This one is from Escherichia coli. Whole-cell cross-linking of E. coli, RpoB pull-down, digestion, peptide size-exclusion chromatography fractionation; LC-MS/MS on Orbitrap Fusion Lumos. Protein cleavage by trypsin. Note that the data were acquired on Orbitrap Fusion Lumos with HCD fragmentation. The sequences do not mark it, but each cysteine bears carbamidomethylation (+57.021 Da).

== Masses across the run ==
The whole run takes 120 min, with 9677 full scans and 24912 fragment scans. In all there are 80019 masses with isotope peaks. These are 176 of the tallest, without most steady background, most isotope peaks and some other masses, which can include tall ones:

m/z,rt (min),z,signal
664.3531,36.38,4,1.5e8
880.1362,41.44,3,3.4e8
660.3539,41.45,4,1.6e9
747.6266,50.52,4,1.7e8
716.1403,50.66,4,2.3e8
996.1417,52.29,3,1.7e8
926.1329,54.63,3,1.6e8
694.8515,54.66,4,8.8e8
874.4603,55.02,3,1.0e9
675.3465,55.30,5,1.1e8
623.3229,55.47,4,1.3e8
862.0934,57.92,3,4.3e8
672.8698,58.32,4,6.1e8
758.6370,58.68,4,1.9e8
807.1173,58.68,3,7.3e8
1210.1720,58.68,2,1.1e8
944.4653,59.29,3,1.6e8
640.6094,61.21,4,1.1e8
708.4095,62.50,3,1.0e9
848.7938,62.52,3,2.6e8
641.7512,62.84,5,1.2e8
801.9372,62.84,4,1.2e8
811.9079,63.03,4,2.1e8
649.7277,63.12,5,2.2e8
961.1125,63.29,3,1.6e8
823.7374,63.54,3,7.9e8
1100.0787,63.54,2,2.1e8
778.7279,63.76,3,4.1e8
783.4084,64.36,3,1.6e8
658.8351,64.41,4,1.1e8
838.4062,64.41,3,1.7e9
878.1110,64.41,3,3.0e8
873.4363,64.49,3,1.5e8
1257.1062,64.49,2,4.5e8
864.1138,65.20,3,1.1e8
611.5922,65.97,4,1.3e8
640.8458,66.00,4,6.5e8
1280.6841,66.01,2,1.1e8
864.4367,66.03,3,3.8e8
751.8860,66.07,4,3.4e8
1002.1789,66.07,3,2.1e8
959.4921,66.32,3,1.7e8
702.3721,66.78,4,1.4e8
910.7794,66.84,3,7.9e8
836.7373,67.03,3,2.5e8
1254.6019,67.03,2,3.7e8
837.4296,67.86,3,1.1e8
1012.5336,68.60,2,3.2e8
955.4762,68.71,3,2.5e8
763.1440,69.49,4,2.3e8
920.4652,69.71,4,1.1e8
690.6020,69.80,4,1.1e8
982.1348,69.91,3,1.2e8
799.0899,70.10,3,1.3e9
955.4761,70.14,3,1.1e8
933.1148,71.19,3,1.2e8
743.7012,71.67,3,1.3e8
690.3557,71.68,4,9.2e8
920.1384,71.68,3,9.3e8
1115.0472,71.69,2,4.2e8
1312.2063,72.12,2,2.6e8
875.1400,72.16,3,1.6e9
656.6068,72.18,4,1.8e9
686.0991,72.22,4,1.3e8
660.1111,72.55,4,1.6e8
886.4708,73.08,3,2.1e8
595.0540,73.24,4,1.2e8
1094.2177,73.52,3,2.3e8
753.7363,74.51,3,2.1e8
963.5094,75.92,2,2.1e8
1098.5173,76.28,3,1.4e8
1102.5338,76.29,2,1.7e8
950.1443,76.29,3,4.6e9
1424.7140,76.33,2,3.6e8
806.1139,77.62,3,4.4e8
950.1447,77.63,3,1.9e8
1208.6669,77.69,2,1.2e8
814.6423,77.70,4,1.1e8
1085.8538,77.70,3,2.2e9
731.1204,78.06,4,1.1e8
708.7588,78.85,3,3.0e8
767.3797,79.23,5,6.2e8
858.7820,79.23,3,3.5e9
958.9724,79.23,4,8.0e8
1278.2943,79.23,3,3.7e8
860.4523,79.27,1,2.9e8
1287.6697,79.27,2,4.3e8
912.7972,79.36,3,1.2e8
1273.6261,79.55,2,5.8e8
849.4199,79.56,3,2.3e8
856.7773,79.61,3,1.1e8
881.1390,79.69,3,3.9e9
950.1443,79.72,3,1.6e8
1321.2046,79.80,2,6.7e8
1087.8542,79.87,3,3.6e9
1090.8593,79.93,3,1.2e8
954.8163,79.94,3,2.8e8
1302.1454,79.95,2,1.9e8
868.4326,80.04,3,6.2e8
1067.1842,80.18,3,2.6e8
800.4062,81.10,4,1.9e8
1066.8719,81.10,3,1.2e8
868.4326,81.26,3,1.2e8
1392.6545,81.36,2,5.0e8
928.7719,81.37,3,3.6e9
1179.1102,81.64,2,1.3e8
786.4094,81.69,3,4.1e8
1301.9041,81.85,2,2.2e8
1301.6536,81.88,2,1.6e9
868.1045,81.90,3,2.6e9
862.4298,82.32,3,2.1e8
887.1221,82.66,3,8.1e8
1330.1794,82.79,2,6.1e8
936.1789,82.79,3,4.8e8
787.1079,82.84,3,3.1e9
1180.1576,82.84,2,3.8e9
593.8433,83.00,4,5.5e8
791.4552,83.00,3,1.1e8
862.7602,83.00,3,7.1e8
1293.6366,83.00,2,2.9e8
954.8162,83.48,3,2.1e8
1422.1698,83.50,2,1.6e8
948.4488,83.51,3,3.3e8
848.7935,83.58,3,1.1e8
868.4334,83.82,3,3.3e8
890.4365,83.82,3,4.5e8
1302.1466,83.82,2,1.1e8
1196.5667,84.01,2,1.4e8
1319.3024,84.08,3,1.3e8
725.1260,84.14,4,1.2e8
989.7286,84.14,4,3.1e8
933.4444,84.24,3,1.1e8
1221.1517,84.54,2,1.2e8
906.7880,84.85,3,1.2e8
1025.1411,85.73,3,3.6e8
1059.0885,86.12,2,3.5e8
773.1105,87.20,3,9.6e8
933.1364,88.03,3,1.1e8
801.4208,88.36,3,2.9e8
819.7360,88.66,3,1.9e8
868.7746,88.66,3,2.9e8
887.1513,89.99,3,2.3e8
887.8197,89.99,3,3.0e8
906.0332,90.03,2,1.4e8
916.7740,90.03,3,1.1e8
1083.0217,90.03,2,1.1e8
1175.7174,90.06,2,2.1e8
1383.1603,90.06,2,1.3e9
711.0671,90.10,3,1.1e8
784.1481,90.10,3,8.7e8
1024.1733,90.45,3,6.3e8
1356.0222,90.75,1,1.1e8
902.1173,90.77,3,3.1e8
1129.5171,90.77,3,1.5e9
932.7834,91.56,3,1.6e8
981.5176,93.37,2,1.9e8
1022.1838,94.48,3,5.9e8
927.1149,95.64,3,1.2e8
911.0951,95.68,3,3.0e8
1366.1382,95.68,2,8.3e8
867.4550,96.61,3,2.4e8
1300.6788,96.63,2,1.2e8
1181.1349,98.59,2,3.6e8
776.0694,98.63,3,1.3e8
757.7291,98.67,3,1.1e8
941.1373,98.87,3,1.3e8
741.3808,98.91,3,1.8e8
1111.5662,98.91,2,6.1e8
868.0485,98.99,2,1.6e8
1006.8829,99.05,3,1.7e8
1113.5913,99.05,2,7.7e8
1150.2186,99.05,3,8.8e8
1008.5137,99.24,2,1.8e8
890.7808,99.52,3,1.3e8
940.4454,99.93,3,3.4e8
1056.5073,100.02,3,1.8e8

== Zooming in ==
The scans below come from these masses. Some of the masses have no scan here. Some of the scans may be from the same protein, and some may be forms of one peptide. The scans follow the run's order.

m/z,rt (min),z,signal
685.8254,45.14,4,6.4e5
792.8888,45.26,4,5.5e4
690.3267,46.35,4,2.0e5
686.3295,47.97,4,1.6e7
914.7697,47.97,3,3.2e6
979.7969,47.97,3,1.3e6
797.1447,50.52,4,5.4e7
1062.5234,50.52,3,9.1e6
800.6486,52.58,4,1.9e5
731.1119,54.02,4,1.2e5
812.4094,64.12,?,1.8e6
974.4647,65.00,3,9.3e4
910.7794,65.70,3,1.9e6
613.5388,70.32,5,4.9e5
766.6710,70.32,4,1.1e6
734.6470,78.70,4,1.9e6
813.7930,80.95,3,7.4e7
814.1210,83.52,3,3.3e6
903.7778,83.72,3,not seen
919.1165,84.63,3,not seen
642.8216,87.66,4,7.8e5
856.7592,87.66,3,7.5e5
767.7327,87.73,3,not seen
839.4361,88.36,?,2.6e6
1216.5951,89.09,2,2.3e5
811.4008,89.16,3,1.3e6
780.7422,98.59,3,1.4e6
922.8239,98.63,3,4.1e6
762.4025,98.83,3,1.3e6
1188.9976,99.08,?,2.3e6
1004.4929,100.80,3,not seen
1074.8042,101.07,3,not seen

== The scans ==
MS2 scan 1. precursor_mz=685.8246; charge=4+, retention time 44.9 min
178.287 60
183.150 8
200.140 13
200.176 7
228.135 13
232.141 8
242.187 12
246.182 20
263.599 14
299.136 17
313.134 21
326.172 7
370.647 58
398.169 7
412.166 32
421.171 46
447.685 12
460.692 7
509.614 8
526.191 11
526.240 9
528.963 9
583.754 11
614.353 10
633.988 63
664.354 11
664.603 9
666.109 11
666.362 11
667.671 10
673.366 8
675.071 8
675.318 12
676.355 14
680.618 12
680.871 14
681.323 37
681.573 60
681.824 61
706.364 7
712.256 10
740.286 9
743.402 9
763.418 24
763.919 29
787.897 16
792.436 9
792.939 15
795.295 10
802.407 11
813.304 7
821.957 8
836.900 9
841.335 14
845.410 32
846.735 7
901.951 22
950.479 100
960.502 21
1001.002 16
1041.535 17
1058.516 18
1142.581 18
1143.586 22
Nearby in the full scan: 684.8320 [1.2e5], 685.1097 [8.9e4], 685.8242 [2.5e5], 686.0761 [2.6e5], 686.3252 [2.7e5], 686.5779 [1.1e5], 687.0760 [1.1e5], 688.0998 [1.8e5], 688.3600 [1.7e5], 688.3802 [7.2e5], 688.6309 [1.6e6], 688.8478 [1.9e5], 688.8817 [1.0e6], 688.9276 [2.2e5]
Assignments: nothing assigned
Possible sequences: no reliable match

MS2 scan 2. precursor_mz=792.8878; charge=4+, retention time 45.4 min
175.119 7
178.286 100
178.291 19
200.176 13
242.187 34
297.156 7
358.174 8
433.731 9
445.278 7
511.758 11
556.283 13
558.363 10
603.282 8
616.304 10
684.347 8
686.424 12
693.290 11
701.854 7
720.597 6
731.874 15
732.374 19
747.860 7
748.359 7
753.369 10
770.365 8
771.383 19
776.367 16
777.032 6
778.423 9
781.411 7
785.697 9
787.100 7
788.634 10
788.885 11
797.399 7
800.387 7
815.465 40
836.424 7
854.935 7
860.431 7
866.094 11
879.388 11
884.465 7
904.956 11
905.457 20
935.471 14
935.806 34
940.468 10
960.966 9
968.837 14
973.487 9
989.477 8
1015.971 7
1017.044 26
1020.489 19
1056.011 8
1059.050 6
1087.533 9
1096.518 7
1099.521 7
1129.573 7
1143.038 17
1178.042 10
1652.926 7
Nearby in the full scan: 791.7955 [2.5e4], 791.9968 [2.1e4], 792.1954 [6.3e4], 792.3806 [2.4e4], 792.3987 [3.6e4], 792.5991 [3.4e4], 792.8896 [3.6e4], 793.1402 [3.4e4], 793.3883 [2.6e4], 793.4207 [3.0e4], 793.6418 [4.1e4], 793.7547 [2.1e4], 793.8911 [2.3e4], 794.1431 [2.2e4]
Assignments: y4 at 445.278, y5 +I at 558.363, y6 +Q at 686.424, y7 +E at 815.465, y17^2 at 904.956, y18^2 +A at 940.468, y19^2 +C at 1020.489, y20^2 +A at 1056.011, y21^2 +S at 1099.521, y22^2 +S at 1143.038, b6 at 684.347, b7 +S at 771.383, b8 +I at 884.465, b11 +SSA at 1129.573, b7-18 at 753.369, b8-18^2 at 433.731, b11-18^2 at 556.283, prec-17^4 at 788.634, prec-17^4 M+1 at 788.885, y17^2 M+1 at 905.457
Possible sequences:
- IHGVNYSISSACATSAHCIGN[-17.0265]AVEQIQLGK | speculative, 35%

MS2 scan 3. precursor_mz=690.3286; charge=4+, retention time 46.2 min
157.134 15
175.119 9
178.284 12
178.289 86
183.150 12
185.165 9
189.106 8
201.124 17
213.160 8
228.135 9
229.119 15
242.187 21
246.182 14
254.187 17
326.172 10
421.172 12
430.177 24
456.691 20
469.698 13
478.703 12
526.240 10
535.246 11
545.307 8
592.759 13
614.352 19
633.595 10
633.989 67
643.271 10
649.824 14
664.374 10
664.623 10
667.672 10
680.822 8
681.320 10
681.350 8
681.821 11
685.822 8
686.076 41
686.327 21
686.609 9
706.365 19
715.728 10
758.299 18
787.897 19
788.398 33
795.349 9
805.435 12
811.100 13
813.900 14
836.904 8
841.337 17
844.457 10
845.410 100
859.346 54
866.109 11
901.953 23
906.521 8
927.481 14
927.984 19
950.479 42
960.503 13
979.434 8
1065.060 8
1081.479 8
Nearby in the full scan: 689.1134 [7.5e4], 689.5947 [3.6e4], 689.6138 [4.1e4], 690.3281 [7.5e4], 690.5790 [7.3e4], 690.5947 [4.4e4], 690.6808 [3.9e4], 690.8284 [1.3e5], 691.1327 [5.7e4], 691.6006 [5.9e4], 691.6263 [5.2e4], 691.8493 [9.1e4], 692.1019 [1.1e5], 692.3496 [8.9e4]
Assignments: y2 +VK at 246.182, y6 at 614.352, y10 at 960.503, y13^2 +NSH at 649.824, y14^2 +L at 706.365, y15^2 +Y at 787.897, y16^2 +D at 845.410, y17^2 +I at 901.953, y18^2 +P at 950.479, y18^3 at 633.989, y19^3 +T at 667.672, b6 at 643.271, b7 +D at 758.299, b8 +T at 859.346, b8^2 at 430.177, b9^2 +P at 478.703, b10^2 +I at 535.246, b11^2 +D at 592.759, y16-17^2 at 836.904, b8-64 at 795.349, b8-18 at 841.337, b8-18^2 at 421.172, b9-18^2 at 469.698, b10-18^2 at 526.240, prec-18^4 at 685.822, prec-17^4 at 686.076, int(ID-28) at 201.124, int(LN) at 228.135, int(ID) at 229.119, int(PID) at 326.172, prec-17^4 M+1 at 686.327, y15^2 M+1 at 788.398
Possible sequences:
- M[+15.9949]AMHGVDTPIDYLNSHGTSTPVGDVK | tentative, 50%
- MAM[+15.9949]HGVDTPIDYLNSHGTSTPVGDVK | speculative, 35%

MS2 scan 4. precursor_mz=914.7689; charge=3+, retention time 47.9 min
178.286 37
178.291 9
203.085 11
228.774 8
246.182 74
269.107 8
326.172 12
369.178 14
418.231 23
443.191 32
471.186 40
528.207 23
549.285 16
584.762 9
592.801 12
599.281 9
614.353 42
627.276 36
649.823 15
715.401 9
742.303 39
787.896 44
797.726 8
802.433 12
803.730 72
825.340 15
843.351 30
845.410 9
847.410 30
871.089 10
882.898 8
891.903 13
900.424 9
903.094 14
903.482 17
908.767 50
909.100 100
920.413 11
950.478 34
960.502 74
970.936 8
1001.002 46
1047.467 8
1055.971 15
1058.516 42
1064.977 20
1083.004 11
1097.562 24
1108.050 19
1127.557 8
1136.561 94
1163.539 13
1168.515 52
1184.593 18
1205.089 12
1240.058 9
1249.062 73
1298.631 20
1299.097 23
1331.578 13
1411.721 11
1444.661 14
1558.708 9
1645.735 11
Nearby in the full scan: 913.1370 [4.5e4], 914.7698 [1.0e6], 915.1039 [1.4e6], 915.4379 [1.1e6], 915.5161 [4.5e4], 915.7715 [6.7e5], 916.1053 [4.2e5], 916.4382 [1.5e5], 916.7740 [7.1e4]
Assignments: y2 +VK at 246.182, y4 +GD at 418.231, y6 +PV at 614.353, y7 +T at 715.401, y8 +S at 802.433, y9 +T at 903.482, y10 +G at 960.502, y11 +H at 1097.562, y11^2 at 549.285, y12 +S at 1184.593, y12^2 at 592.801, y13 +N at 1298.631, y13^2 at 649.823, y14 +L at 1411.721, y15^2 +Y at 787.896, y16^2 +D at 845.410, y18^2 +PI at 950.478, y19^2 +T at 1001.002, y20^2 +D at 1058.516, y21^2 +V at 1108.050, y22^2 +G at 1136.561, y23^2 +H at 1205.089, y23^3 at 803.730, y24^3 +M at 847.410, y25^3 +A at 871.089, b2 +MA at 203.085, b4 +MH at 471.186, b5 +G at 528.207, b6 +V at 627.276, b7 +D at 742.303, b8 +T at 843.351, b11 +PID at 1168.515, b11^2 at 584.762, b12 +Y at 1331.578, b13 +L at 1444.661, b14 +N at 1558.708, b15 +S at 1645.735, b16^2 +H at 891.903, b17^2 +G at 920.413, b18^2 +T at 970.936, b20^2 +ST at 1064.977, b24^2 at 1249.062, y22-18^2 at 1127.557, b8-18 at 825.340, b16-18^2 at 882.898, b20-18^2 at 1055.971, b24-18^2 at 1240.058, a4 at 443.191, a6 at 599.281, prec-18^3 at 908.767, prec-17^3 at 909.100, int(MH) at 269.107, int(PID) at 326.172, int(PVGD) at 369.178
Possible sequences:
- MAMHGVDTPIDYLNSHGTSTPVGDVK | firm, 99%

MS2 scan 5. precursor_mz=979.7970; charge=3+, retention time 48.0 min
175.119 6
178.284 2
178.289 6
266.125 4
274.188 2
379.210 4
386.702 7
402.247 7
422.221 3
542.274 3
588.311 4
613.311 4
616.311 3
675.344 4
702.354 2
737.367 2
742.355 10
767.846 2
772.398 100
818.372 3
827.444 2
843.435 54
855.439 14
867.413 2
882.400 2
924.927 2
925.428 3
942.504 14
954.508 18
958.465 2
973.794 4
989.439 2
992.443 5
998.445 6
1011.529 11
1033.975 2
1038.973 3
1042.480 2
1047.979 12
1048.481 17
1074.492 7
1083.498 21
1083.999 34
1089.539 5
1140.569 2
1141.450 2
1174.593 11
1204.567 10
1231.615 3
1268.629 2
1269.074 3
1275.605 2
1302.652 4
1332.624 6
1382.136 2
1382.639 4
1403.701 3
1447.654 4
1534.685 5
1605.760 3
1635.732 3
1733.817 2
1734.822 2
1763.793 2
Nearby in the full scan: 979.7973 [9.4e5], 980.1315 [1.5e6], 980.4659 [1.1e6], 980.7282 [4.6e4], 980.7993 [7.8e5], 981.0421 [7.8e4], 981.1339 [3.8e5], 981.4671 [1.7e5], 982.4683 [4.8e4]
Assignments: y1 +R at 175.119, y2 +V at 274.188, y4 +GA at 402.247, y6 +GE at 588.311, y7 +S at 675.344, y8 +P at 772.398, y8^2 at 386.702, y9 +A at 843.435, y9^2 at 422.221, y10 +V at 942.504, y11 +M[+15.9949] at 1089.539, y12 +D at 1204.567, y13 +A at 1275.605, y14 +G at 1332.624, y15 +D at 1447.654, y16 +S at 1534.685, y16^2 at 767.846, y17 +T at 1635.732, y17^2 at 818.372, y19 +GA at 1763.793, y19^2 at 882.400, y21^2 +GY at 992.443, b3 +GAH at 266.125, b4 +I at 379.210, b5 +Y at 542.274, b6 +A at 613.311, b7 +E at 742.355, b8 +I at 855.439, b9 +V at 954.508, b10 +G at 1011.529, b11 +Y at 1174.593, b12 +G at 1231.615, b12^2 at 616.311, b13 +A at 1302.652, b14 +T at 1403.701, b14^2 at 702.354, b16 +SD at 1605.760, b18 +GA at 1733.817, b18^2 at 867.413, b19^2 +D at 924.927, b20^2 +M[+15.9949] at 998.445, b21^2 +V at 1047.979, b22^2 +A at 1083.498, b29^2 at 1382.136, y12-64 at 1140.569, y14-64 at 1268.629, b20-18^2 at 989.439, b21-18^2 at 1038.973, b22-18^2 at 1074.492, a8 at 827.444, prec-64^3 at 958.465, prec-18^3 at 973.794, b19^2 M+1 at 925.428, b21^2 M+1 at 1048.481, b22^2 M+1 at 1083.999, b29^2 M+1 at 1382.639, b18 M+1 at 1734.822
Possible sequences:
- GAHIYAEIVGYGATSDGADM[+15.9949]VAPSGEGAVR | firm, 99%

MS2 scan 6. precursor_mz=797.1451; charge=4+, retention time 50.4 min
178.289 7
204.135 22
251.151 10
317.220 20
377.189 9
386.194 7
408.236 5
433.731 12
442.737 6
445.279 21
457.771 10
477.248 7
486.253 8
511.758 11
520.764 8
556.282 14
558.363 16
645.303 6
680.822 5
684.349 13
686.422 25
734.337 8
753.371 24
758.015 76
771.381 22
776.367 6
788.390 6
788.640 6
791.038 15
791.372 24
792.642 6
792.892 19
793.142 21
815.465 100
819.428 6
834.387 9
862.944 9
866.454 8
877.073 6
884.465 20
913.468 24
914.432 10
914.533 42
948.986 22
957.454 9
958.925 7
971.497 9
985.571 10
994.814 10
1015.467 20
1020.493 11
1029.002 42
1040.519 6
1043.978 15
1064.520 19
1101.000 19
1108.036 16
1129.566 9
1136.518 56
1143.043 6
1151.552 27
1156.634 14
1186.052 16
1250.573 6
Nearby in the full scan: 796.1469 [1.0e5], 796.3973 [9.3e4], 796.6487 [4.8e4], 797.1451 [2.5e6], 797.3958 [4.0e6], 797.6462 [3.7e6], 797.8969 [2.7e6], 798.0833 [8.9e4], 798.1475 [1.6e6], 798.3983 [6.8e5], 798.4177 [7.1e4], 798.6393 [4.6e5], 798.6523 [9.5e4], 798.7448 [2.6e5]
Assignments: y2 +GK at 204.135, y3 +L at 317.220, y4 +Q at 445.279, y5 +I at 558.363, y6 +Q at 686.422, y7 +E at 815.465, y7^2 at 408.236, y8 +V at 914.533, y8^2 at 457.771, y9 +A at 985.571, y11 +GN at 1156.634, y15^2 at 819.428, y16^2 +S at 862.944, y17^2 +T at 913.468, y18^2 +A at 948.986, y19^2 +C at 1029.002, y20^2 +A at 1064.520, y21^2 +S at 1108.036, y22^2 +S at 1151.552, b2 +IH at 251.151, b6 at 684.349, b7 +S at 771.381, b7^2 at 386.194, b8 +I at 884.465, b8^2 at 442.737, b9 +S at 971.497, b9^2 at 486.253, b11 +SA at 1129.566, b12^2 +C at 645.303, b13^2 +A at 680.822, b18^2 at 958.925, b19^2 +I at 1015.467, b20^2 +G at 1043.978, b21^2 +N at 1101.000, b21^3 at 734.337, b22^2 +A at 1136.518, b22^3 at 758.015, b23^2 +V at 1186.052, b23^3 at 791.038, b24^2 +E at 1250.573, b26^3 +QI at 914.432, b28^3 +QL at 994.814, y19-17^2 at 1020.493, y22-17^2 at 1143.043, b7-18 at 753.371, b7-18^2 at 377.189, b8-18 at 866.454, b8-18^2 at 433.731, b9-18^2 at 477.248, b10-18 at 1040.519, b10-18^2 at 520.764, b11-18^2 at 556.282, prec-18^4 at 792.642, prec-17^4 at 792.892, b23^3 M+1 at 791.372, prec-17^4 M+1 at 793.142
Possible sequences:
- IHGVNYSISSACATSAHCIGNAVEQIQLGK | firm, 99%

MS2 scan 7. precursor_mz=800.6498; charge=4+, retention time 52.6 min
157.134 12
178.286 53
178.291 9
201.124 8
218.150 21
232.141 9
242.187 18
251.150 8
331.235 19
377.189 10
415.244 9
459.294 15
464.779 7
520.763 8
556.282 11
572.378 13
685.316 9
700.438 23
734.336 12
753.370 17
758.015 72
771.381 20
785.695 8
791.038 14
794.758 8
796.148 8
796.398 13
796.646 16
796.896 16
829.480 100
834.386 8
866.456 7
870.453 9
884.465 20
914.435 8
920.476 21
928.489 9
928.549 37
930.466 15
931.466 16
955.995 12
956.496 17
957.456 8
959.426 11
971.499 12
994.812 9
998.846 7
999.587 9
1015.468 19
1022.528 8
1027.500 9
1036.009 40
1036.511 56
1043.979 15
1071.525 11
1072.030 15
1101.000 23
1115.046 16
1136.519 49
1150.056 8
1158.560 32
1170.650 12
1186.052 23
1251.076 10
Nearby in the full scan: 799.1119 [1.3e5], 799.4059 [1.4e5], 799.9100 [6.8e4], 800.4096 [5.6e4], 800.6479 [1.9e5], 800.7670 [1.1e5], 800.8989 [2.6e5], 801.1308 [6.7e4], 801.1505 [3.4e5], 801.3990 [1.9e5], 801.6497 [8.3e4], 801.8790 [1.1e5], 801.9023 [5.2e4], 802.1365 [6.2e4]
Assignments: nothing assigned
Possible sequences: no confident match

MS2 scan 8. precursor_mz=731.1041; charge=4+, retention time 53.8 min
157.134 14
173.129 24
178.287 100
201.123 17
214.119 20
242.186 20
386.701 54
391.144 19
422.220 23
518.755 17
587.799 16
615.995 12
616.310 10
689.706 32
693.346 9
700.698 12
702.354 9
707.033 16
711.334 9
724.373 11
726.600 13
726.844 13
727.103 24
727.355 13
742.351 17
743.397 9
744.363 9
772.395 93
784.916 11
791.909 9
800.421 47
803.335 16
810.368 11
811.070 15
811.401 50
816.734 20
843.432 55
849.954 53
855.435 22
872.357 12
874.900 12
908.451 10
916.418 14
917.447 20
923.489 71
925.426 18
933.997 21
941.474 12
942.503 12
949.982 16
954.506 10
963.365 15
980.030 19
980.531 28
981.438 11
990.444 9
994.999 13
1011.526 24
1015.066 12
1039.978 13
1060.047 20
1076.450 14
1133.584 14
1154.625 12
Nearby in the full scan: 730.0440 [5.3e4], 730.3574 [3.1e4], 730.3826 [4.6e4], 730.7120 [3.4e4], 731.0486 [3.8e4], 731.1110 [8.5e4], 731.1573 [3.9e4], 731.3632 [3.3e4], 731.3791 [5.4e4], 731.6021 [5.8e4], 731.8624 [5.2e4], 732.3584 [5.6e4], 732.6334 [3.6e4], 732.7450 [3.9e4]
Against scan 5, the neutral mass is about 15.98 Da lighter. Shared peaks include scan 5's b10, b12^2, b14^2, y8, y8^2, y9, y9^2 and y10. Shifted by that mass, divided by the ion's charge: scan 5's b20^2 to 990.444, b21^2 to 1039.978, y17^2 to 810.368.
Assignments: y8 at 772.395, y8^2 at 386.701, y9 +A at 843.432, y9^2 at 422.220, y10 +V at 942.503, y17^2 at 810.368, b7 at 742.351, b8 +I at 855.435, b9 +V at 954.506, b10 +G at 1011.526, b11^2 +Y at 587.799, b12^2 +G at 616.310, b14^2 +AT at 702.354, b20^2 at 990.444, b21^2 +V at 1039.978, b14-18^2 at 693.346, b20-18^2 at 981.438, prec-18^4 at 726.600, prec-17^4 at 726.844
Possible sequences:
- GAHIYAEIVGYGATSDGADMVAPSGEGAVR | good, 90%

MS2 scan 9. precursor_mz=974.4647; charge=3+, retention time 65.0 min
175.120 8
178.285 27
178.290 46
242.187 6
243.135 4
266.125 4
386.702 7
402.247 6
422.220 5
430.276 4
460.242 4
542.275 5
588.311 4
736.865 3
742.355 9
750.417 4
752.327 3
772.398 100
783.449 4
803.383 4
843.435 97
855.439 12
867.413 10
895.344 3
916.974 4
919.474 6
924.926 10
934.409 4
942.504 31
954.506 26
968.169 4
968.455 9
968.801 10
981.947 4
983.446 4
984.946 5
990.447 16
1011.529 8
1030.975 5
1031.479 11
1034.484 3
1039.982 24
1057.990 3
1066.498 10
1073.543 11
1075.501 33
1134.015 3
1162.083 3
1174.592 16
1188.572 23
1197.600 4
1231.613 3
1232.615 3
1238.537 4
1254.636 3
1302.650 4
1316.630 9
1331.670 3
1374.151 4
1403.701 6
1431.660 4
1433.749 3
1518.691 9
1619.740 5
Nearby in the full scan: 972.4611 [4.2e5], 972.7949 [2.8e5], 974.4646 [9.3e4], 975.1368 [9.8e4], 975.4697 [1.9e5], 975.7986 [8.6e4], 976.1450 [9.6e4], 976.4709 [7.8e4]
Same neutral mass as scan 8, at another charge, but 11 min later. Recurring here: scan 8's b10, b20^2, b21^2, y8, y8^2, y9, y9^2 and y10.
Assignments: y1 +R at 175.120, y4 +GAV at 402.247, y6 +GE at 588.311, y8 +PS at 772.398, y8^2 at 386.702, y9 +A at 843.435, y9^2 at 422.220, y10 +V at 942.504, y11 +M at 1073.543, y12 +D at 1188.572, y14 +GA at 1316.630, y15 +D at 1431.660, y16 +S at 1518.691, y17 +T at 1619.740, b3 +GAH at 266.125, b5 +IY at 542.275, b7 +AE at 742.355, b8 +I at 855.439, b9 +V at 954.506, b10 +G at 1011.529, b11 +Y at 1174.592, b12 +G at 1231.613, b13 +A at 1302.650, b14 +T at 1403.701, b16^2 +SD at 803.383, b18^2 +GA at 867.413, b19^2 +D at 924.926, b20^2 +M at 990.447, b21^2 +V at 1039.982, b22^2 +A at 1075.501, b29^2 at 1374.151, b15-18^2 at 736.865, b21-18^2 at 1030.975, b22-18^2 at 1066.498, prec-18^3 at 968.455, int(EI) at 243.135, b21-18^2 M+1 at 1031.479, b12 M+1 at 1232.615
Possible sequences:
- GAHIYAEIVGYGATSDGADMVAPSGEGAVR | firm, 99%

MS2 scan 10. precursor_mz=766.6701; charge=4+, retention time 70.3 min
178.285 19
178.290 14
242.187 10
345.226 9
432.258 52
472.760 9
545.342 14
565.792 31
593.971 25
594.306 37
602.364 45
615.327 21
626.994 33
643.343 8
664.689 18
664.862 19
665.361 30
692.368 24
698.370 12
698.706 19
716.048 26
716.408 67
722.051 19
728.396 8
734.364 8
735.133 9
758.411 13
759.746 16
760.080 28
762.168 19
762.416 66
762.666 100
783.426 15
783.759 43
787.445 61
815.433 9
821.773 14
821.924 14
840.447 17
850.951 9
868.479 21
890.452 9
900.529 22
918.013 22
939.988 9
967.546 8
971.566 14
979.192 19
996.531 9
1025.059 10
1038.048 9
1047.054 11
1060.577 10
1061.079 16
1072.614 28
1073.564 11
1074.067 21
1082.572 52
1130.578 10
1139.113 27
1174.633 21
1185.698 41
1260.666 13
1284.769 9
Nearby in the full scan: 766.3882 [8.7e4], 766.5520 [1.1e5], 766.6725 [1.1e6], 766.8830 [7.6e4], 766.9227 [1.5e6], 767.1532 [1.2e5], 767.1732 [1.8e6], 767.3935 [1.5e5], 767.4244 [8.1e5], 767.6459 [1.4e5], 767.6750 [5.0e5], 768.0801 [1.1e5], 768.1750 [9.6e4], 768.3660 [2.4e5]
Assignments: y3 +LGR at 345.226, y4 +S at 432.258, y5 +L at 545.342, y6 +G at 602.364, y7 +N at 716.408, y8 +A at 787.445, y9 +L at 900.529, y10 +A at 971.566, y11 +T at 1072.614, y12 +L at 1185.698, y13 +V at 1284.769, y17^2 at 868.479, y18^2 +V at 918.013, y19^2 +V at 967.546, y20^2 +D at 1025.059, y21^2 +A at 1060.577, y27^3 at 979.192, b7^2 at 472.760, b9 +AD at 1130.578, b9^2 at 565.792, b10^2 +V at 615.327, b11^2 +V at 664.862, b14^2 +GQE at 821.924, b15^2 +H at 890.452, b15^3 at 593.971, b16^2 +V at 939.988, b16^3 at 626.994, b17^2 +L at 996.531, b17^3 at 664.689, b18^2 +T at 1047.054, b18^3 at 698.370, b19^2 +A at 1082.572, b19^3 at 722.051, b20^2 +L at 1139.113, b20^3 at 759.746, b21^2 +A at 1174.633, b21^3 at 783.426, b23^3 +NG at 840.447, b18-18^2 at 1038.048, b19-18^2 at 1073.564, b19-17^2 at 1074.067, prec-18^4 at 762.168, prec-17^4 at 762.416, b15^3 M+1 at 594.306, b11^2 M+1 at 665.361, b18^3 M+1 at 698.706, b20^3 M+1 at 760.080, prec-17^4 M+1 at 762.666, y21^2 M+1 at 1061.079
Possible sequences:
- KWRPQTFADVVGQEHVLTALANGLSLGR | firm, 99%

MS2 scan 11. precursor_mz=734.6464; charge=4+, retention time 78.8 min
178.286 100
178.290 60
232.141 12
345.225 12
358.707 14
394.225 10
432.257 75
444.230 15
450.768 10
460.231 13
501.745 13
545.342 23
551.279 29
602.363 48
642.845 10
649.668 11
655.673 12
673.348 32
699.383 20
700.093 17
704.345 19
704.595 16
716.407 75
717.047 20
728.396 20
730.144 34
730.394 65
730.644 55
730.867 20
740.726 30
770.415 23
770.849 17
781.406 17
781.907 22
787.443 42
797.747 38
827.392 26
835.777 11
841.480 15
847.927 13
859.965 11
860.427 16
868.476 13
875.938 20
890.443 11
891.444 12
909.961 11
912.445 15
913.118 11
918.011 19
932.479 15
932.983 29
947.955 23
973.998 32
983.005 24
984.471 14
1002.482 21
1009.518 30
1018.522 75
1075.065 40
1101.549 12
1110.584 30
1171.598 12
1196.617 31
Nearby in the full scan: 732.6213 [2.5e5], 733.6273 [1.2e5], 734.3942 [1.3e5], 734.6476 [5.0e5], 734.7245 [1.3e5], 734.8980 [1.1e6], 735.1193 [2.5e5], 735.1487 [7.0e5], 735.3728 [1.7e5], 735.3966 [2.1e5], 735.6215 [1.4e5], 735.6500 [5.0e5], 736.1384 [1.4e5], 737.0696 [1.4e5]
Against scan 10, the neutral mass is about 128.09 Da lighter. Recurring here: scan 10's y3, y4, y5, y6, y7, y8, y17^2 and y18^2. Moved by the same mass, divided by the ion's charge: that scan's b9 to 1002.482 (b8 here), b9^2 to 501.745 (b8^2 here), b10^2 to 551.279 (b9^2 here), b16^2 to 875.938 (b15^2 here), b17^2 to 932.479 (b16^2 here).
Assignments: y2 +GR at 232.141, y3 +L at 345.225, y4 +S at 432.257, y5 +L at 545.342, y6 +G at 602.363, y7 +N at 716.407, y7^2 at 358.707, y8 +A at 787.443, y8^2 at 394.225, y9^2 +L at 450.768, y17^2 at 868.476, y18^2 +V at 918.011, b7^2 at 444.230, b8 +D at 1002.482, b8^2 at 501.745, b9 +V at 1101.549, b9^2 at 551.279, b15^2 at 875.938, b16^2 +L at 932.479, b17^2 +T at 983.005, b17^3 at 655.673, b18^2 +A at 1018.522, b19^2 +L at 1075.065, b19^3 at 717.047, b20^2 +A at 1110.584, b20^3 at 740.726, b22^3 +NG at 797.747, y7-17 at 699.383, y8-17 at 770.415, y17-17^2 at 859.965, b8-18 at 984.471, b17-18^2 at 973.998, b18-18^2 at 1009.518, prec-18^4 at 730.144, prec-17^4 at 730.394, prec-17^4 M+1 at 730.644, b16^2 M+1 at 932.983
Possible sequences:
- WRPQTFADVVGQEHVLTALANGLSLGR | firm, 99%

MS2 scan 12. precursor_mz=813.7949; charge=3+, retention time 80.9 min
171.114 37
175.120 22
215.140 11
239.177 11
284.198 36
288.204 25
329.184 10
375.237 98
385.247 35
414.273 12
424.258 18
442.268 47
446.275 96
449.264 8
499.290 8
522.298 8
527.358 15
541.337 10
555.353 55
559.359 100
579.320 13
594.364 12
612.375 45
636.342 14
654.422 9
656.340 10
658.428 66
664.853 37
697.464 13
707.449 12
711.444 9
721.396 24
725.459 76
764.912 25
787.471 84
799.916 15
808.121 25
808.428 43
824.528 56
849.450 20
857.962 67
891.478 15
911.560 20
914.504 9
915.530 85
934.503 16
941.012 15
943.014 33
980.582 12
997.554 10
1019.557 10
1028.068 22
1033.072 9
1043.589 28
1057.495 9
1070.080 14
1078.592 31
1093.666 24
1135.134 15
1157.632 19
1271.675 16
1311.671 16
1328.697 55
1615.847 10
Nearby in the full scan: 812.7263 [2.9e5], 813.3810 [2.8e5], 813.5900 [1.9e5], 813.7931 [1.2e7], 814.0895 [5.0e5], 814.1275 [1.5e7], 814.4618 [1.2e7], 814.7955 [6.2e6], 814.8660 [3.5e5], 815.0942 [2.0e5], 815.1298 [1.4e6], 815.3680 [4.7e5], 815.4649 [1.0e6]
Assignments: y1 +R at 175.120, y2 +L at 288.204, y3 +S at 375.237, y4 +A at 446.275, y5 +L at 559.359, y6 +V at 658.428, y7 +E at 787.471, y8 +Q at 915.530, y9 +Q at 1043.589, y9^2 at 522.298, y10 +N at 1157.632, y10^2 at 579.320, y11 +N at 1271.675, y11^2 at 636.342, y12 +G at 1328.697, y12^2 at 664.853, y13^2 +I at 721.396, y14^2 +S at 764.912, y15 +S at 1615.847, y15^2 at 808.428, y16^2 +V at 857.962, y17^2 +I at 914.504, y18^2 +G at 943.014, y20^2 +GL at 1028.068, y21^2 +T at 1078.592, y22^2 +I at 1135.134, b2 +AV at 171.114, b3 +I at 284.198, b4 +T at 385.247, b5 +G at 442.268, b6 +L at 555.353, b7 +G at 612.375, b8 +I at 725.459, b9 +V at 824.528, b10 +S at 911.560, y8-18^2 at 449.264, y12-17 at 1311.671, y12-17^2 at 656.340, y15-17^2 at 799.916, y16-17^2 at 849.450, y18-17^2 at 934.503, y20-17^2 at 1019.557, y21-17^2 at 1070.080, b5-18 at 424.258, b7-18 at 594.364, b8-18 at 707.449, b11-18 at 980.582, b12-18 at 1093.666, a5 at 414.273, a6 at 527.358, a8 at 697.464, prec-17^3 at 808.121, int(IT) at 215.140, int(TGLG) at 329.184
Possible sequences:
- AVITGLGIVSSIGNNQQEVLASLR | firm, 99%

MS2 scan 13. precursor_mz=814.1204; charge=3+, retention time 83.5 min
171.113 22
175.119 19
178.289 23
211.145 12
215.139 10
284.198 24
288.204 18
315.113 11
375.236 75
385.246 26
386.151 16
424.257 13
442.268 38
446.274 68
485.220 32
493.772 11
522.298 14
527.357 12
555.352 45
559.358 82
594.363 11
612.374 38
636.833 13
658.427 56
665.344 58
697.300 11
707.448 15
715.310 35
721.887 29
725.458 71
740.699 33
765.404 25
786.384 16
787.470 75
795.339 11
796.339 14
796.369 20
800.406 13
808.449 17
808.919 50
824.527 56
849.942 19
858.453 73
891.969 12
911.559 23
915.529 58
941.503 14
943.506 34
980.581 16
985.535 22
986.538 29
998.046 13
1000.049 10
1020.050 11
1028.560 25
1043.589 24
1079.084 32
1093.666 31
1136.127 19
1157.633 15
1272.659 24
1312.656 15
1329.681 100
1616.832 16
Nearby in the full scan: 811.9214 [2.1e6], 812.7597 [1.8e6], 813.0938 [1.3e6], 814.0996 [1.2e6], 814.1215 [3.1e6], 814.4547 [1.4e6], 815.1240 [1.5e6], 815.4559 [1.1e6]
Compared with scan 12, this peptide measures about 0.98 Da heavier. The peaks in common include scan 12's y4, y5, y6, y7, y8, y9, y9^2 and y10. Moved by the same mass, divided by the ion's charge: that scan's y11 to 1272.659, y11^2 to 636.833, y12 to 1329.681, y12^2 to 665.344, y13^2 to 721.887.
Assignments: y1 +R at 175.119, y2 +L at 288.204, y3 +S at 375.236, y4 +A at 446.274, y5 +L at 559.358, y6 +V at 658.427, y7 +E at 787.470, y8 +Q at 915.529, y9 +Q at 1043.589, y9^2 at 522.298, y10 +N at 1157.633, y11 +N[+0.9840] at 1272.659, y11^2 at 636.833, y12 +G at 1329.681, y12^2 at 665.344, y13^2 +I at 721.887, y14^2 +S at 765.404, y15 +S at 1616.832, y15^2 at 808.919, y16^2 +V at 858.453, y18^2 +GI at 943.506, y19^2 +L at 1000.049, y20^2 +G at 1028.560, y21^2 +T at 1079.084, b2 +AV at 171.113, b3 +I at 284.198, b4 +T at 385.246, b5 +G at 442.268, b6 +L at 555.352, b7 +G at 612.374, b8 +I at 725.458, b9 +V at 824.527, b10 +S at 911.559, y12-17 at 1312.656, y15-17^2 at 800.406, y16-17^2 at 849.942, y20-17^2 at 1020.050, b5-18 at 424.257, b7-18 at 594.363, b8-18 at 707.448, b11-18 at 980.581, b12-18 at 1093.666, a6 at 527.357, prec-17^3 at 808.449, int(IT) at 215.139
Possible sequences:
- AVITGLGIVSSIGN[+0.9840]NQQEVLASLR | good, 90%
- AVITGLGIVSSIGNN[+0.9840]QQEVLASLR | speculative, 10%

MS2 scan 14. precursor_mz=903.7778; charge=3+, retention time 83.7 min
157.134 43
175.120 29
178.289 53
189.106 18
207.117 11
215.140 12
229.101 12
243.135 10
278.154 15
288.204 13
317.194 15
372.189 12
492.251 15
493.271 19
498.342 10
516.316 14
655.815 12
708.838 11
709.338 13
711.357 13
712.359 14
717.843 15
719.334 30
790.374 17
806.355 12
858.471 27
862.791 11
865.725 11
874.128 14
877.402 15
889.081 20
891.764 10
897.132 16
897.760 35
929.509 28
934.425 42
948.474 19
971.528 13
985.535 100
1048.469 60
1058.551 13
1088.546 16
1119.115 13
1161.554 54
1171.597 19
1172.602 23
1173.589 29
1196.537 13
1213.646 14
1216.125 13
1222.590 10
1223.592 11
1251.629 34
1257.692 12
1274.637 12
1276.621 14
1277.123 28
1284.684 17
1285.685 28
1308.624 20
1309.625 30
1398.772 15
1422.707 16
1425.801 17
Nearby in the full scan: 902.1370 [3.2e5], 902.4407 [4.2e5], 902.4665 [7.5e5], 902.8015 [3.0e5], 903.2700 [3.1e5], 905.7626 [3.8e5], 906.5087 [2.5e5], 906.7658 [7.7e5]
Assignments: y1 +R at 175.120, y2 +I at 288.204, y4 +EV at 516.316, y7 +DNI at 858.471, y8 +A at 929.509, y9 +E at 1058.551, y10 +D at 1173.589, b4 at 372.189, b12 at 1308.624, b11-18 at 1161.554, prec-18^3 at 897.760, b12 M+1 at 1309.625
Possible sequences:
- GNISPSAELFYEDLDEADNIEVIR | good, 90%

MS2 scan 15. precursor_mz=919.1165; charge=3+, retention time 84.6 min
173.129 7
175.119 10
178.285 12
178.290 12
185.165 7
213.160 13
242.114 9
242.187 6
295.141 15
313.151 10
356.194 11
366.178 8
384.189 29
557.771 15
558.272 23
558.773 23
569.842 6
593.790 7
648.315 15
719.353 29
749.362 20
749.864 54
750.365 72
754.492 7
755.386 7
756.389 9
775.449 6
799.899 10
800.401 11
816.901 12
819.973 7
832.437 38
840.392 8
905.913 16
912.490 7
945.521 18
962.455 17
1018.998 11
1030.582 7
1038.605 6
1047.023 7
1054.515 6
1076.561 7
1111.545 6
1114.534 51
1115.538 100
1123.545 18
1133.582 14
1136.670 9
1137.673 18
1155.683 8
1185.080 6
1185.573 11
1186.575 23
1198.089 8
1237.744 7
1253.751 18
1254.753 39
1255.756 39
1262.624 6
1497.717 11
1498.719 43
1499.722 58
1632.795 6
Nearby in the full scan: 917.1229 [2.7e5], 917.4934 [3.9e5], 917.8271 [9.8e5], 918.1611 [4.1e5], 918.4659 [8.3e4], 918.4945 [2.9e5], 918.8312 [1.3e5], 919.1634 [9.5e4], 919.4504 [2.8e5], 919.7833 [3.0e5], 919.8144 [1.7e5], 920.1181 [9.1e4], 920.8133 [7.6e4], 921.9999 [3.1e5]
Assignments: y1 +R at 175.119, y5 at 648.315, y6 +A at 719.353, y7 +L at 832.437, y8 +I at 945.521, y9 +M at 1076.561, y10 +G at 1133.582, y11 +E at 1262.624, y14 +PLC at 1632.795, y14^2 at 816.901, y18^2 at 1047.023, y19^2 +E at 1111.545, y20^2 +F at 1185.080, b10 at 1123.545, b15^2 at 840.392, b16^2 +M at 905.913, b17^2 +I at 962.455, b18^2 +L at 1018.998, b19^2 +A at 1054.515, a2 at 173.129, y20^2 M+1 at 1185.573
Possible sequences:
- SLADFEFNKAPLCEGMILACEAIR | firm, 99%

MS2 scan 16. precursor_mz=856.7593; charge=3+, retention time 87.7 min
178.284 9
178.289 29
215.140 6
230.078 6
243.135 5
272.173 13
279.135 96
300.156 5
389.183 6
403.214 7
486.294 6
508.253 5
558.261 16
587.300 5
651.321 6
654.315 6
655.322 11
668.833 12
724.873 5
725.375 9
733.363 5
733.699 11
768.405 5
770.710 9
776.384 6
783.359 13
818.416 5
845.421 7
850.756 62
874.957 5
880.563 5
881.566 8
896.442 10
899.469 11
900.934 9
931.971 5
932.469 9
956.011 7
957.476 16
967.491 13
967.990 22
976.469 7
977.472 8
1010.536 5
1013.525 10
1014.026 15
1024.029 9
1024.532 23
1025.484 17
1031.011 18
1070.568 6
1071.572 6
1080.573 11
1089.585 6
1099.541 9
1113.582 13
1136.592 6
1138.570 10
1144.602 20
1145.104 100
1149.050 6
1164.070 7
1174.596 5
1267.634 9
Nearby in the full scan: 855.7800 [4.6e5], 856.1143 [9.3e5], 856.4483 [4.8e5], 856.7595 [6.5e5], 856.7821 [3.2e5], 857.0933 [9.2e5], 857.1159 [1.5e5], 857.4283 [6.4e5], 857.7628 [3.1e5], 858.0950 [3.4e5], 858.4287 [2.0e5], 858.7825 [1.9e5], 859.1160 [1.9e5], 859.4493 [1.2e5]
Assignments: y2 +PR at 272.173, y3 +M at 403.214, y5 +NH at 654.315, y6 +E at 783.359, y7 +L at 896.442, y8 +E at 1025.484, y9 +L at 1138.570, y10^2 +Y at 651.321, y15^2 at 900.934, y16^2 +I at 957.476, y17^2 +F at 1031.011, y18^2 +H at 1099.541, y18^3 at 733.363, b2 +EI at 243.135, b4 +QH at 508.253, b5 +F at 655.322, b6 +I at 768.405, b11 at 1267.634, b19^2 at 1149.050, a2 at 215.140, prec-18^3 at 850.756, int(LAD) at 300.156, y18^3 M+1 at 733.699
Possible sequences:
- EIQHFIAELADYLELENHMPR | firm, 99%

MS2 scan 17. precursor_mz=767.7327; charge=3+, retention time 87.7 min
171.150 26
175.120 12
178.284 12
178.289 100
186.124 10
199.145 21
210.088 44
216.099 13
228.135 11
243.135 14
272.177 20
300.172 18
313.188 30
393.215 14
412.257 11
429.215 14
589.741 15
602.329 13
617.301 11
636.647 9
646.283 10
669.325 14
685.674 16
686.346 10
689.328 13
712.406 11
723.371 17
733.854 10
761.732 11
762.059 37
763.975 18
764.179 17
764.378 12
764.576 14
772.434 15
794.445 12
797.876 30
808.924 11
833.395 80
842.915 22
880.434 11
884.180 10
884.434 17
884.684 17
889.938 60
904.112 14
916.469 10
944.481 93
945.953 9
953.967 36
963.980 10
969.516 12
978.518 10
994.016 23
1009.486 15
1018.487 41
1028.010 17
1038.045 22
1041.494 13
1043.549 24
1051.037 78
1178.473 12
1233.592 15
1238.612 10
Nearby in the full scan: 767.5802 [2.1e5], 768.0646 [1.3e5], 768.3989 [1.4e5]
Assignments: y1 +R at 175.120, y5 at 602.329, y7 +GL at 772.434, y11 at 1233.592, y11^2 at 617.301, y19^2 at 1043.549, b2 +NT at 216.099, y9-64 at 969.516, b7-18 at 723.371, prec-18^3 at 761.732, prec-17^3 at 762.059
Possible sequences:
- NTPVSELITLGE[+14.0157]NM[+15.9949]GLENLAR | tentative, 40%

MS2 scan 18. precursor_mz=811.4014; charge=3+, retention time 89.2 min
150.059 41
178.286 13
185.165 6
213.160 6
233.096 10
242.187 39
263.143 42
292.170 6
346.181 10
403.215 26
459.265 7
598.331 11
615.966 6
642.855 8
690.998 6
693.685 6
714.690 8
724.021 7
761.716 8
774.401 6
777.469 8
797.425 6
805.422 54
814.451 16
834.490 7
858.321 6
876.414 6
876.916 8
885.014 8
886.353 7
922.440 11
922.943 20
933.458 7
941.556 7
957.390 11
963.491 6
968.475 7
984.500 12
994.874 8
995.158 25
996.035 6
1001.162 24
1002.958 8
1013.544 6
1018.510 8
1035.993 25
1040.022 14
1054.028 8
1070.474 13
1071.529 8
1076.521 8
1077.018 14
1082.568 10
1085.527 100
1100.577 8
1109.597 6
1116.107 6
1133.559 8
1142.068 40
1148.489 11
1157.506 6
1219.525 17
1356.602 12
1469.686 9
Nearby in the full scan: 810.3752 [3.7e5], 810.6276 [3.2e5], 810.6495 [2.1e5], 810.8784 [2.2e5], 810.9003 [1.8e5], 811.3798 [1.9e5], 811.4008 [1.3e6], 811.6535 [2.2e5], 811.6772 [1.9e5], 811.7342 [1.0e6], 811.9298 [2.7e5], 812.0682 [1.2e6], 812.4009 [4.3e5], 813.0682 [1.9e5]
Assignments: y1 +M at 150.059, y2 +L at 263.143, y9 at 1148.489, y10 +A at 1219.525, b2 +TM at 233.096, b3 +L at 346.181, b4 +L at 459.265, b7 +QNI at 814.451, b9 +AQ at 1013.544, b10 +S at 1100.577, b18^2 at 1035.993, b19^2 +V at 1085.527, b20^2 +L at 1142.068, b7-17 at 797.425, b10-18 at 1082.568, b19-18^2 at 1076.521, b19-17^2 at 1077.018, b20-17^2 at 1133.559, int(VL-28) at 185.165, int(VL) at 213.160
Possible sequences:
- TMLLQNIAQSIAYNHPDCVLM | firm, 99%

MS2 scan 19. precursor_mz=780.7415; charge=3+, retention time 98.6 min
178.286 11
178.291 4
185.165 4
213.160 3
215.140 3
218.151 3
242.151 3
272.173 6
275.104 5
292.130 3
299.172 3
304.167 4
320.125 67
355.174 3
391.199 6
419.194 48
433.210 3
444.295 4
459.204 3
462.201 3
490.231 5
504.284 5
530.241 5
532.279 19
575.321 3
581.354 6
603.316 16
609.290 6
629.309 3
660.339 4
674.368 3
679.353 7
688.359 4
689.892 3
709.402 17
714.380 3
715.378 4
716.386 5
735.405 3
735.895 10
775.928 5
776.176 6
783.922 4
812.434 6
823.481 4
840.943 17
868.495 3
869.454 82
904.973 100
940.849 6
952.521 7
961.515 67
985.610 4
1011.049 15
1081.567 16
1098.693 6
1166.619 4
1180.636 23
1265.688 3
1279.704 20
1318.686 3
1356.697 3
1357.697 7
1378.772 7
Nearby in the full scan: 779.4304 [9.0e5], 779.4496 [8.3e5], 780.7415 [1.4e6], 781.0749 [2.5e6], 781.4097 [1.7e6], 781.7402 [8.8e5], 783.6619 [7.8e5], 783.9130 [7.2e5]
Assignments: y4 at 444.295, y5 +H at 581.354, y7 +LE at 823.481, y8 +E at 952.521, y9 +E at 1081.567, y10 +V at 1180.636, y11 +V at 1279.704, y12 +V at 1378.772, y12^2 at 689.892, y14^2 +GM at 783.922, y15^2 +G at 812.434, y16^2 +G at 840.943, y17^2 +G at 869.454, y18^2 +A at 904.973, y19^2 +I at 961.515, y20^2 +V at 1011.049, y20^3 at 674.368, b3 +DGF at 320.125, b4 +V at 419.194, b5 +I at 532.279, b6 +A at 603.316, b7 +G at 660.339, a3 at 292.130, a4 at 391.199, a5 at 504.284, a6 at 575.321, int(VI-28) at 185.165, int(VI) at 213.160, int(IAG) at 242.151, int(IAGG) at 299.172, int(GFV) at 304.167
Possible sequences:
- DGFVIAGGGGMVVVEELEHALAR[+14.0157] | good, 85%

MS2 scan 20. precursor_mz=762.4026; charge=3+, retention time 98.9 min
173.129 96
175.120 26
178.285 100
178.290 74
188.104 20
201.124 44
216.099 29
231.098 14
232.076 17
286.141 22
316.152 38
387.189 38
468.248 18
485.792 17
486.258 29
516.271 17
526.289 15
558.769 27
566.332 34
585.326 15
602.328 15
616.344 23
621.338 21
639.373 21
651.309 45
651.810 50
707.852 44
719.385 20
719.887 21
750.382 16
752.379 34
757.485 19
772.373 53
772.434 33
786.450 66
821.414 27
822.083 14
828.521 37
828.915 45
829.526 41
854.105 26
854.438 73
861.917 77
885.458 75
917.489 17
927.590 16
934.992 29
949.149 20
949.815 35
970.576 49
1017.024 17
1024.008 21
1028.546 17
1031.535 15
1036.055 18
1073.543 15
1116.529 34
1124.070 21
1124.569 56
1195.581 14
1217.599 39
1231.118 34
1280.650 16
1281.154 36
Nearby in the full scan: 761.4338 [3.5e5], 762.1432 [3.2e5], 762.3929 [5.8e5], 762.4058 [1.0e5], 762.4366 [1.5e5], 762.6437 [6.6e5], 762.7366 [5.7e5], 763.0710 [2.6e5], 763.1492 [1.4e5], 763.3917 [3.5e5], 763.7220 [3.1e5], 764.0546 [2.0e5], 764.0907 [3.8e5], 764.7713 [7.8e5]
Assignments: y1 +R at 175.120, y5 at 616.344, y7 +GL at 786.450, y8 +M at 917.489, y9 +N at 1031.535, y9^2 at 516.271, y11 +GE at 1217.599, b2 +NT at 216.099, y13-17^2 at 707.852, y16-17^2 at 885.458, a2 at 188.104
Possible sequences:
- NTPVSELITLGENMGLE[+14.0157]NLAR | speculative, 35%

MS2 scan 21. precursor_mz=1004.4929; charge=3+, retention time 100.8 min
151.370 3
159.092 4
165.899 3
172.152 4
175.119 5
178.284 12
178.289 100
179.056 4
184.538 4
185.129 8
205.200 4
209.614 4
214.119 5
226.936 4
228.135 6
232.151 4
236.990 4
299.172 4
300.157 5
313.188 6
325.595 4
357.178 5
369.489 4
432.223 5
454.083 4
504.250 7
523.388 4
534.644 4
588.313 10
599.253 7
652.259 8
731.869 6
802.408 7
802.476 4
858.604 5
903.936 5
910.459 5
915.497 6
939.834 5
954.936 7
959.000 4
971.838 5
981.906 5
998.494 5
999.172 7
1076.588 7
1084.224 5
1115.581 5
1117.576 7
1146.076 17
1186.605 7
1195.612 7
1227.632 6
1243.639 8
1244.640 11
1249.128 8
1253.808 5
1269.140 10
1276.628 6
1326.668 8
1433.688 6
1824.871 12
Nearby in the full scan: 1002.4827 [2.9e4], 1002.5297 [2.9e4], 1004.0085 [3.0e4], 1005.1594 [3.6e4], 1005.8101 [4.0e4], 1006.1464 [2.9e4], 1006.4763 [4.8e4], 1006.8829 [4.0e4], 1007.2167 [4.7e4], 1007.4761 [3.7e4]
Assignments: y1 +R at 175.119, y3 +EQ at 432.223, y5 +GV at 588.313, y7 +DV at 802.408, y8 +L at 915.497, y10 +EA at 1115.581, y11 +A at 1186.605, y12 +G at 1243.639, b18 at 1824.871, prec-17^3 at 998.494, y12 M+1 at 1244.640
Possible sequences:
- AFTEAQAEAMVTIVFSAGAEALDVGVEQR with an M+1 precursor | tentative, 60%
- AFTEAQ[+0.9840]AEAMVTIVFSAGAEALDVGVEQR | speculative, 30%

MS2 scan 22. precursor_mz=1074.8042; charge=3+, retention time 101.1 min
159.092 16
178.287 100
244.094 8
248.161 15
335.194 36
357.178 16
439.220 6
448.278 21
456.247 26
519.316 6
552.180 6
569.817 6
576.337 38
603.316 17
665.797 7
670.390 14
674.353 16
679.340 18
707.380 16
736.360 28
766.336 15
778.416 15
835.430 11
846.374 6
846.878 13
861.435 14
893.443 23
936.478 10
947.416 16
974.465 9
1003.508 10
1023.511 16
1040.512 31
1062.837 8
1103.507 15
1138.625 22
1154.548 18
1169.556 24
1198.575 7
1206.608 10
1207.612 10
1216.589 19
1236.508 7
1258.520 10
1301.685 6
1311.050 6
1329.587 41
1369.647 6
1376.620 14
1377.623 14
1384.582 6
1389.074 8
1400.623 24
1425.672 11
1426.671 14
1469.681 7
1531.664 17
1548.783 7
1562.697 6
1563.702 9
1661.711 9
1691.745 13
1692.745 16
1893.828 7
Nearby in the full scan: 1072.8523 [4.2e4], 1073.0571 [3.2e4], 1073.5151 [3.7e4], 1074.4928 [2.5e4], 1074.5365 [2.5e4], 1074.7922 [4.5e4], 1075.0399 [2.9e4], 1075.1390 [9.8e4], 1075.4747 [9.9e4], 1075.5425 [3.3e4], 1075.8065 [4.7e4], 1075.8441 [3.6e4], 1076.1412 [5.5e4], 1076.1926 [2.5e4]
Assignments: y2 +TK at 248.161, y3 +S at 335.194, y4 +L at 448.278, y5 +A at 519.316, y6 +G at 576.337, y7 +M at 707.380, y8 +A at 778.416, y9 +D at 893.443, y10 +F at 1040.512, y11 +E at 1169.556, y12 +C at 1329.587, y13 +A at 1400.623, y14 +M at 1531.664, y14^2 at 766.336, b2 +QD at 244.094, b3 +I at 357.178, b4 +V at 456.247, b5 +F at 603.316, b6 +A at 674.353, b10 at 974.465, b11 +E at 1103.507, b12 +L at 1216.589, b13 +C at 1376.620, b14 +W at 1562.697, b15 +E at 1691.745, b17 +MA at 1893.828, b4-17 at 439.220, b12-18 at 1198.575, int(CEFD) at 552.180, b13 M+1 at 1377.623, b14 M+1 at 1563.702, b15 M+1 at 1692.745
Possible sequences:
- QDIVFAGGGEELCWEMACEFDAMGALSTK | firm, 98%

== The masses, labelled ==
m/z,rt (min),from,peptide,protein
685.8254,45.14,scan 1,not assigned,-
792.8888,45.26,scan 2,IHGVNYSISSACATSAHCIGN[-17.0265]AVEQIQLGK (only a guess),"fabB, if the peptide is right"
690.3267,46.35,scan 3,M[+15.9949]AMHGVDTPIDYLNSHGTSTPVGDVK (site uncertain),fabB
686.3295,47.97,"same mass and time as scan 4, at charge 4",MAMHGVDTPIDYLNSHGTSTPVGDVK,fabB
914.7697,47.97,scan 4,MAMHGVDTPIDYLNSHGTSTPVGDVK,fabB
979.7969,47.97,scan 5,GAHIYAEIVGYGATSDGADM[+15.9949]VAPSGEGAVR,fabB
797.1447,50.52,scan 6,IHGVNYSISSACATSAHCIGNAVEQIQLGK,fabB
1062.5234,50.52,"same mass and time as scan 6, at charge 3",IHGVNYSISSACATSAHCIGNAVEQIQLGK,fabB
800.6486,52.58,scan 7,not assigned,-
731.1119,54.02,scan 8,GAHIYAEIVGYGATSDGADMVAPSGEGAVR,fabB
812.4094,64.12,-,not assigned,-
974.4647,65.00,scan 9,GAHIYAEIVGYGATSDGADMVAPSGEGAVR,fabB
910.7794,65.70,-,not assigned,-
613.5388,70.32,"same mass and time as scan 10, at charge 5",KWRPQTFADVVGQEHVLTALANGLSLGR,dnaX
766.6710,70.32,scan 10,KWRPQTFADVVGQEHVLTALANGLSLGR,dnaX
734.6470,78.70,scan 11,WRPQTFADVVGQEHVLTALANGLSLGR,dnaX
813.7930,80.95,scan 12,AVITGLGIVSSIGNNQQEVLASLR,fabB
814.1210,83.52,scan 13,AVITGLGIVSSIGN[+0.9840]NQQEVLASLR (site uncertain),fabB
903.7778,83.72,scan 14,GNISPSAELFYEDLDEADNIEVIR,ychA
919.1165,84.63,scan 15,SLADFEFNKAPLCEGMILACEAIR,ychA
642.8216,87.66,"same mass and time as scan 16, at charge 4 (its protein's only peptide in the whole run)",EIQHFIAELADYLELENHMPR,fabR (rests on one peptide)
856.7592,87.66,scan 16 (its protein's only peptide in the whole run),EIQHFIAELADYLELENHMPR,fabR (rests on one peptide)
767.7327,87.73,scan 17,NTPVSELITLGE[+14.0157]NM[+15.9949]GLENLAR (only a guess),"rho, if the peptide is right"
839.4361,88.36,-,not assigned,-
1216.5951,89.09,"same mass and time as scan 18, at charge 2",TMLLQNIAQSIAYNHPDCVLM,rho
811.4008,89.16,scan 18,TMLLQNIAQSIAYNHPDCVLM,rho
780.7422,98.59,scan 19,DGFVIAGGGGMVVVEELEHALAR[+14.0157],fabB
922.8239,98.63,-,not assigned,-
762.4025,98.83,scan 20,NTPVSELITLGENMGLE[+14.0157]NLAR (only a guess),"rho, if the peptide is right"
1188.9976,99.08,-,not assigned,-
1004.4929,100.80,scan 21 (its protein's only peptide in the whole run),AFTEAQAEAMVTIVFSAGAEALDVGVEQR with an M+1 precursor (uncertain),fabR (rests on one peptide)
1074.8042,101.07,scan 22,QDIVFAGGGEELCWEMACEFDAMGALSTK,fabB

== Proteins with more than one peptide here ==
- Scans 3, 4, 5, 6, 8, 9, 12, 13, 19 and 22: 6 peptides of 3-oxoacyl-[acyl-carrier-protein] synthase 1 (fabB, P0A953). These scans cover residues 4-27, 152-210, 227-279 and 283-308 of its 406 residues. Scan 2 may belong here too.
- Scans 10 and 11: 2 peptides of DNA polymerase III subunit tau (dnaX, P06710). These scans cover residues 9-36 of its 643 residues.
- Scans 14 and 15: 2 peptides of UPF0162 protein YchA (ychA, P0AGM6). These scans cover residues 3-26 and 158-181 of its 269 residues.
- Scans 16 and 21: 2 peptides of HTH-type transcriptional repressor FabR (fabR, Q7A964). These scans cover residues 127-176 of its 215 residues.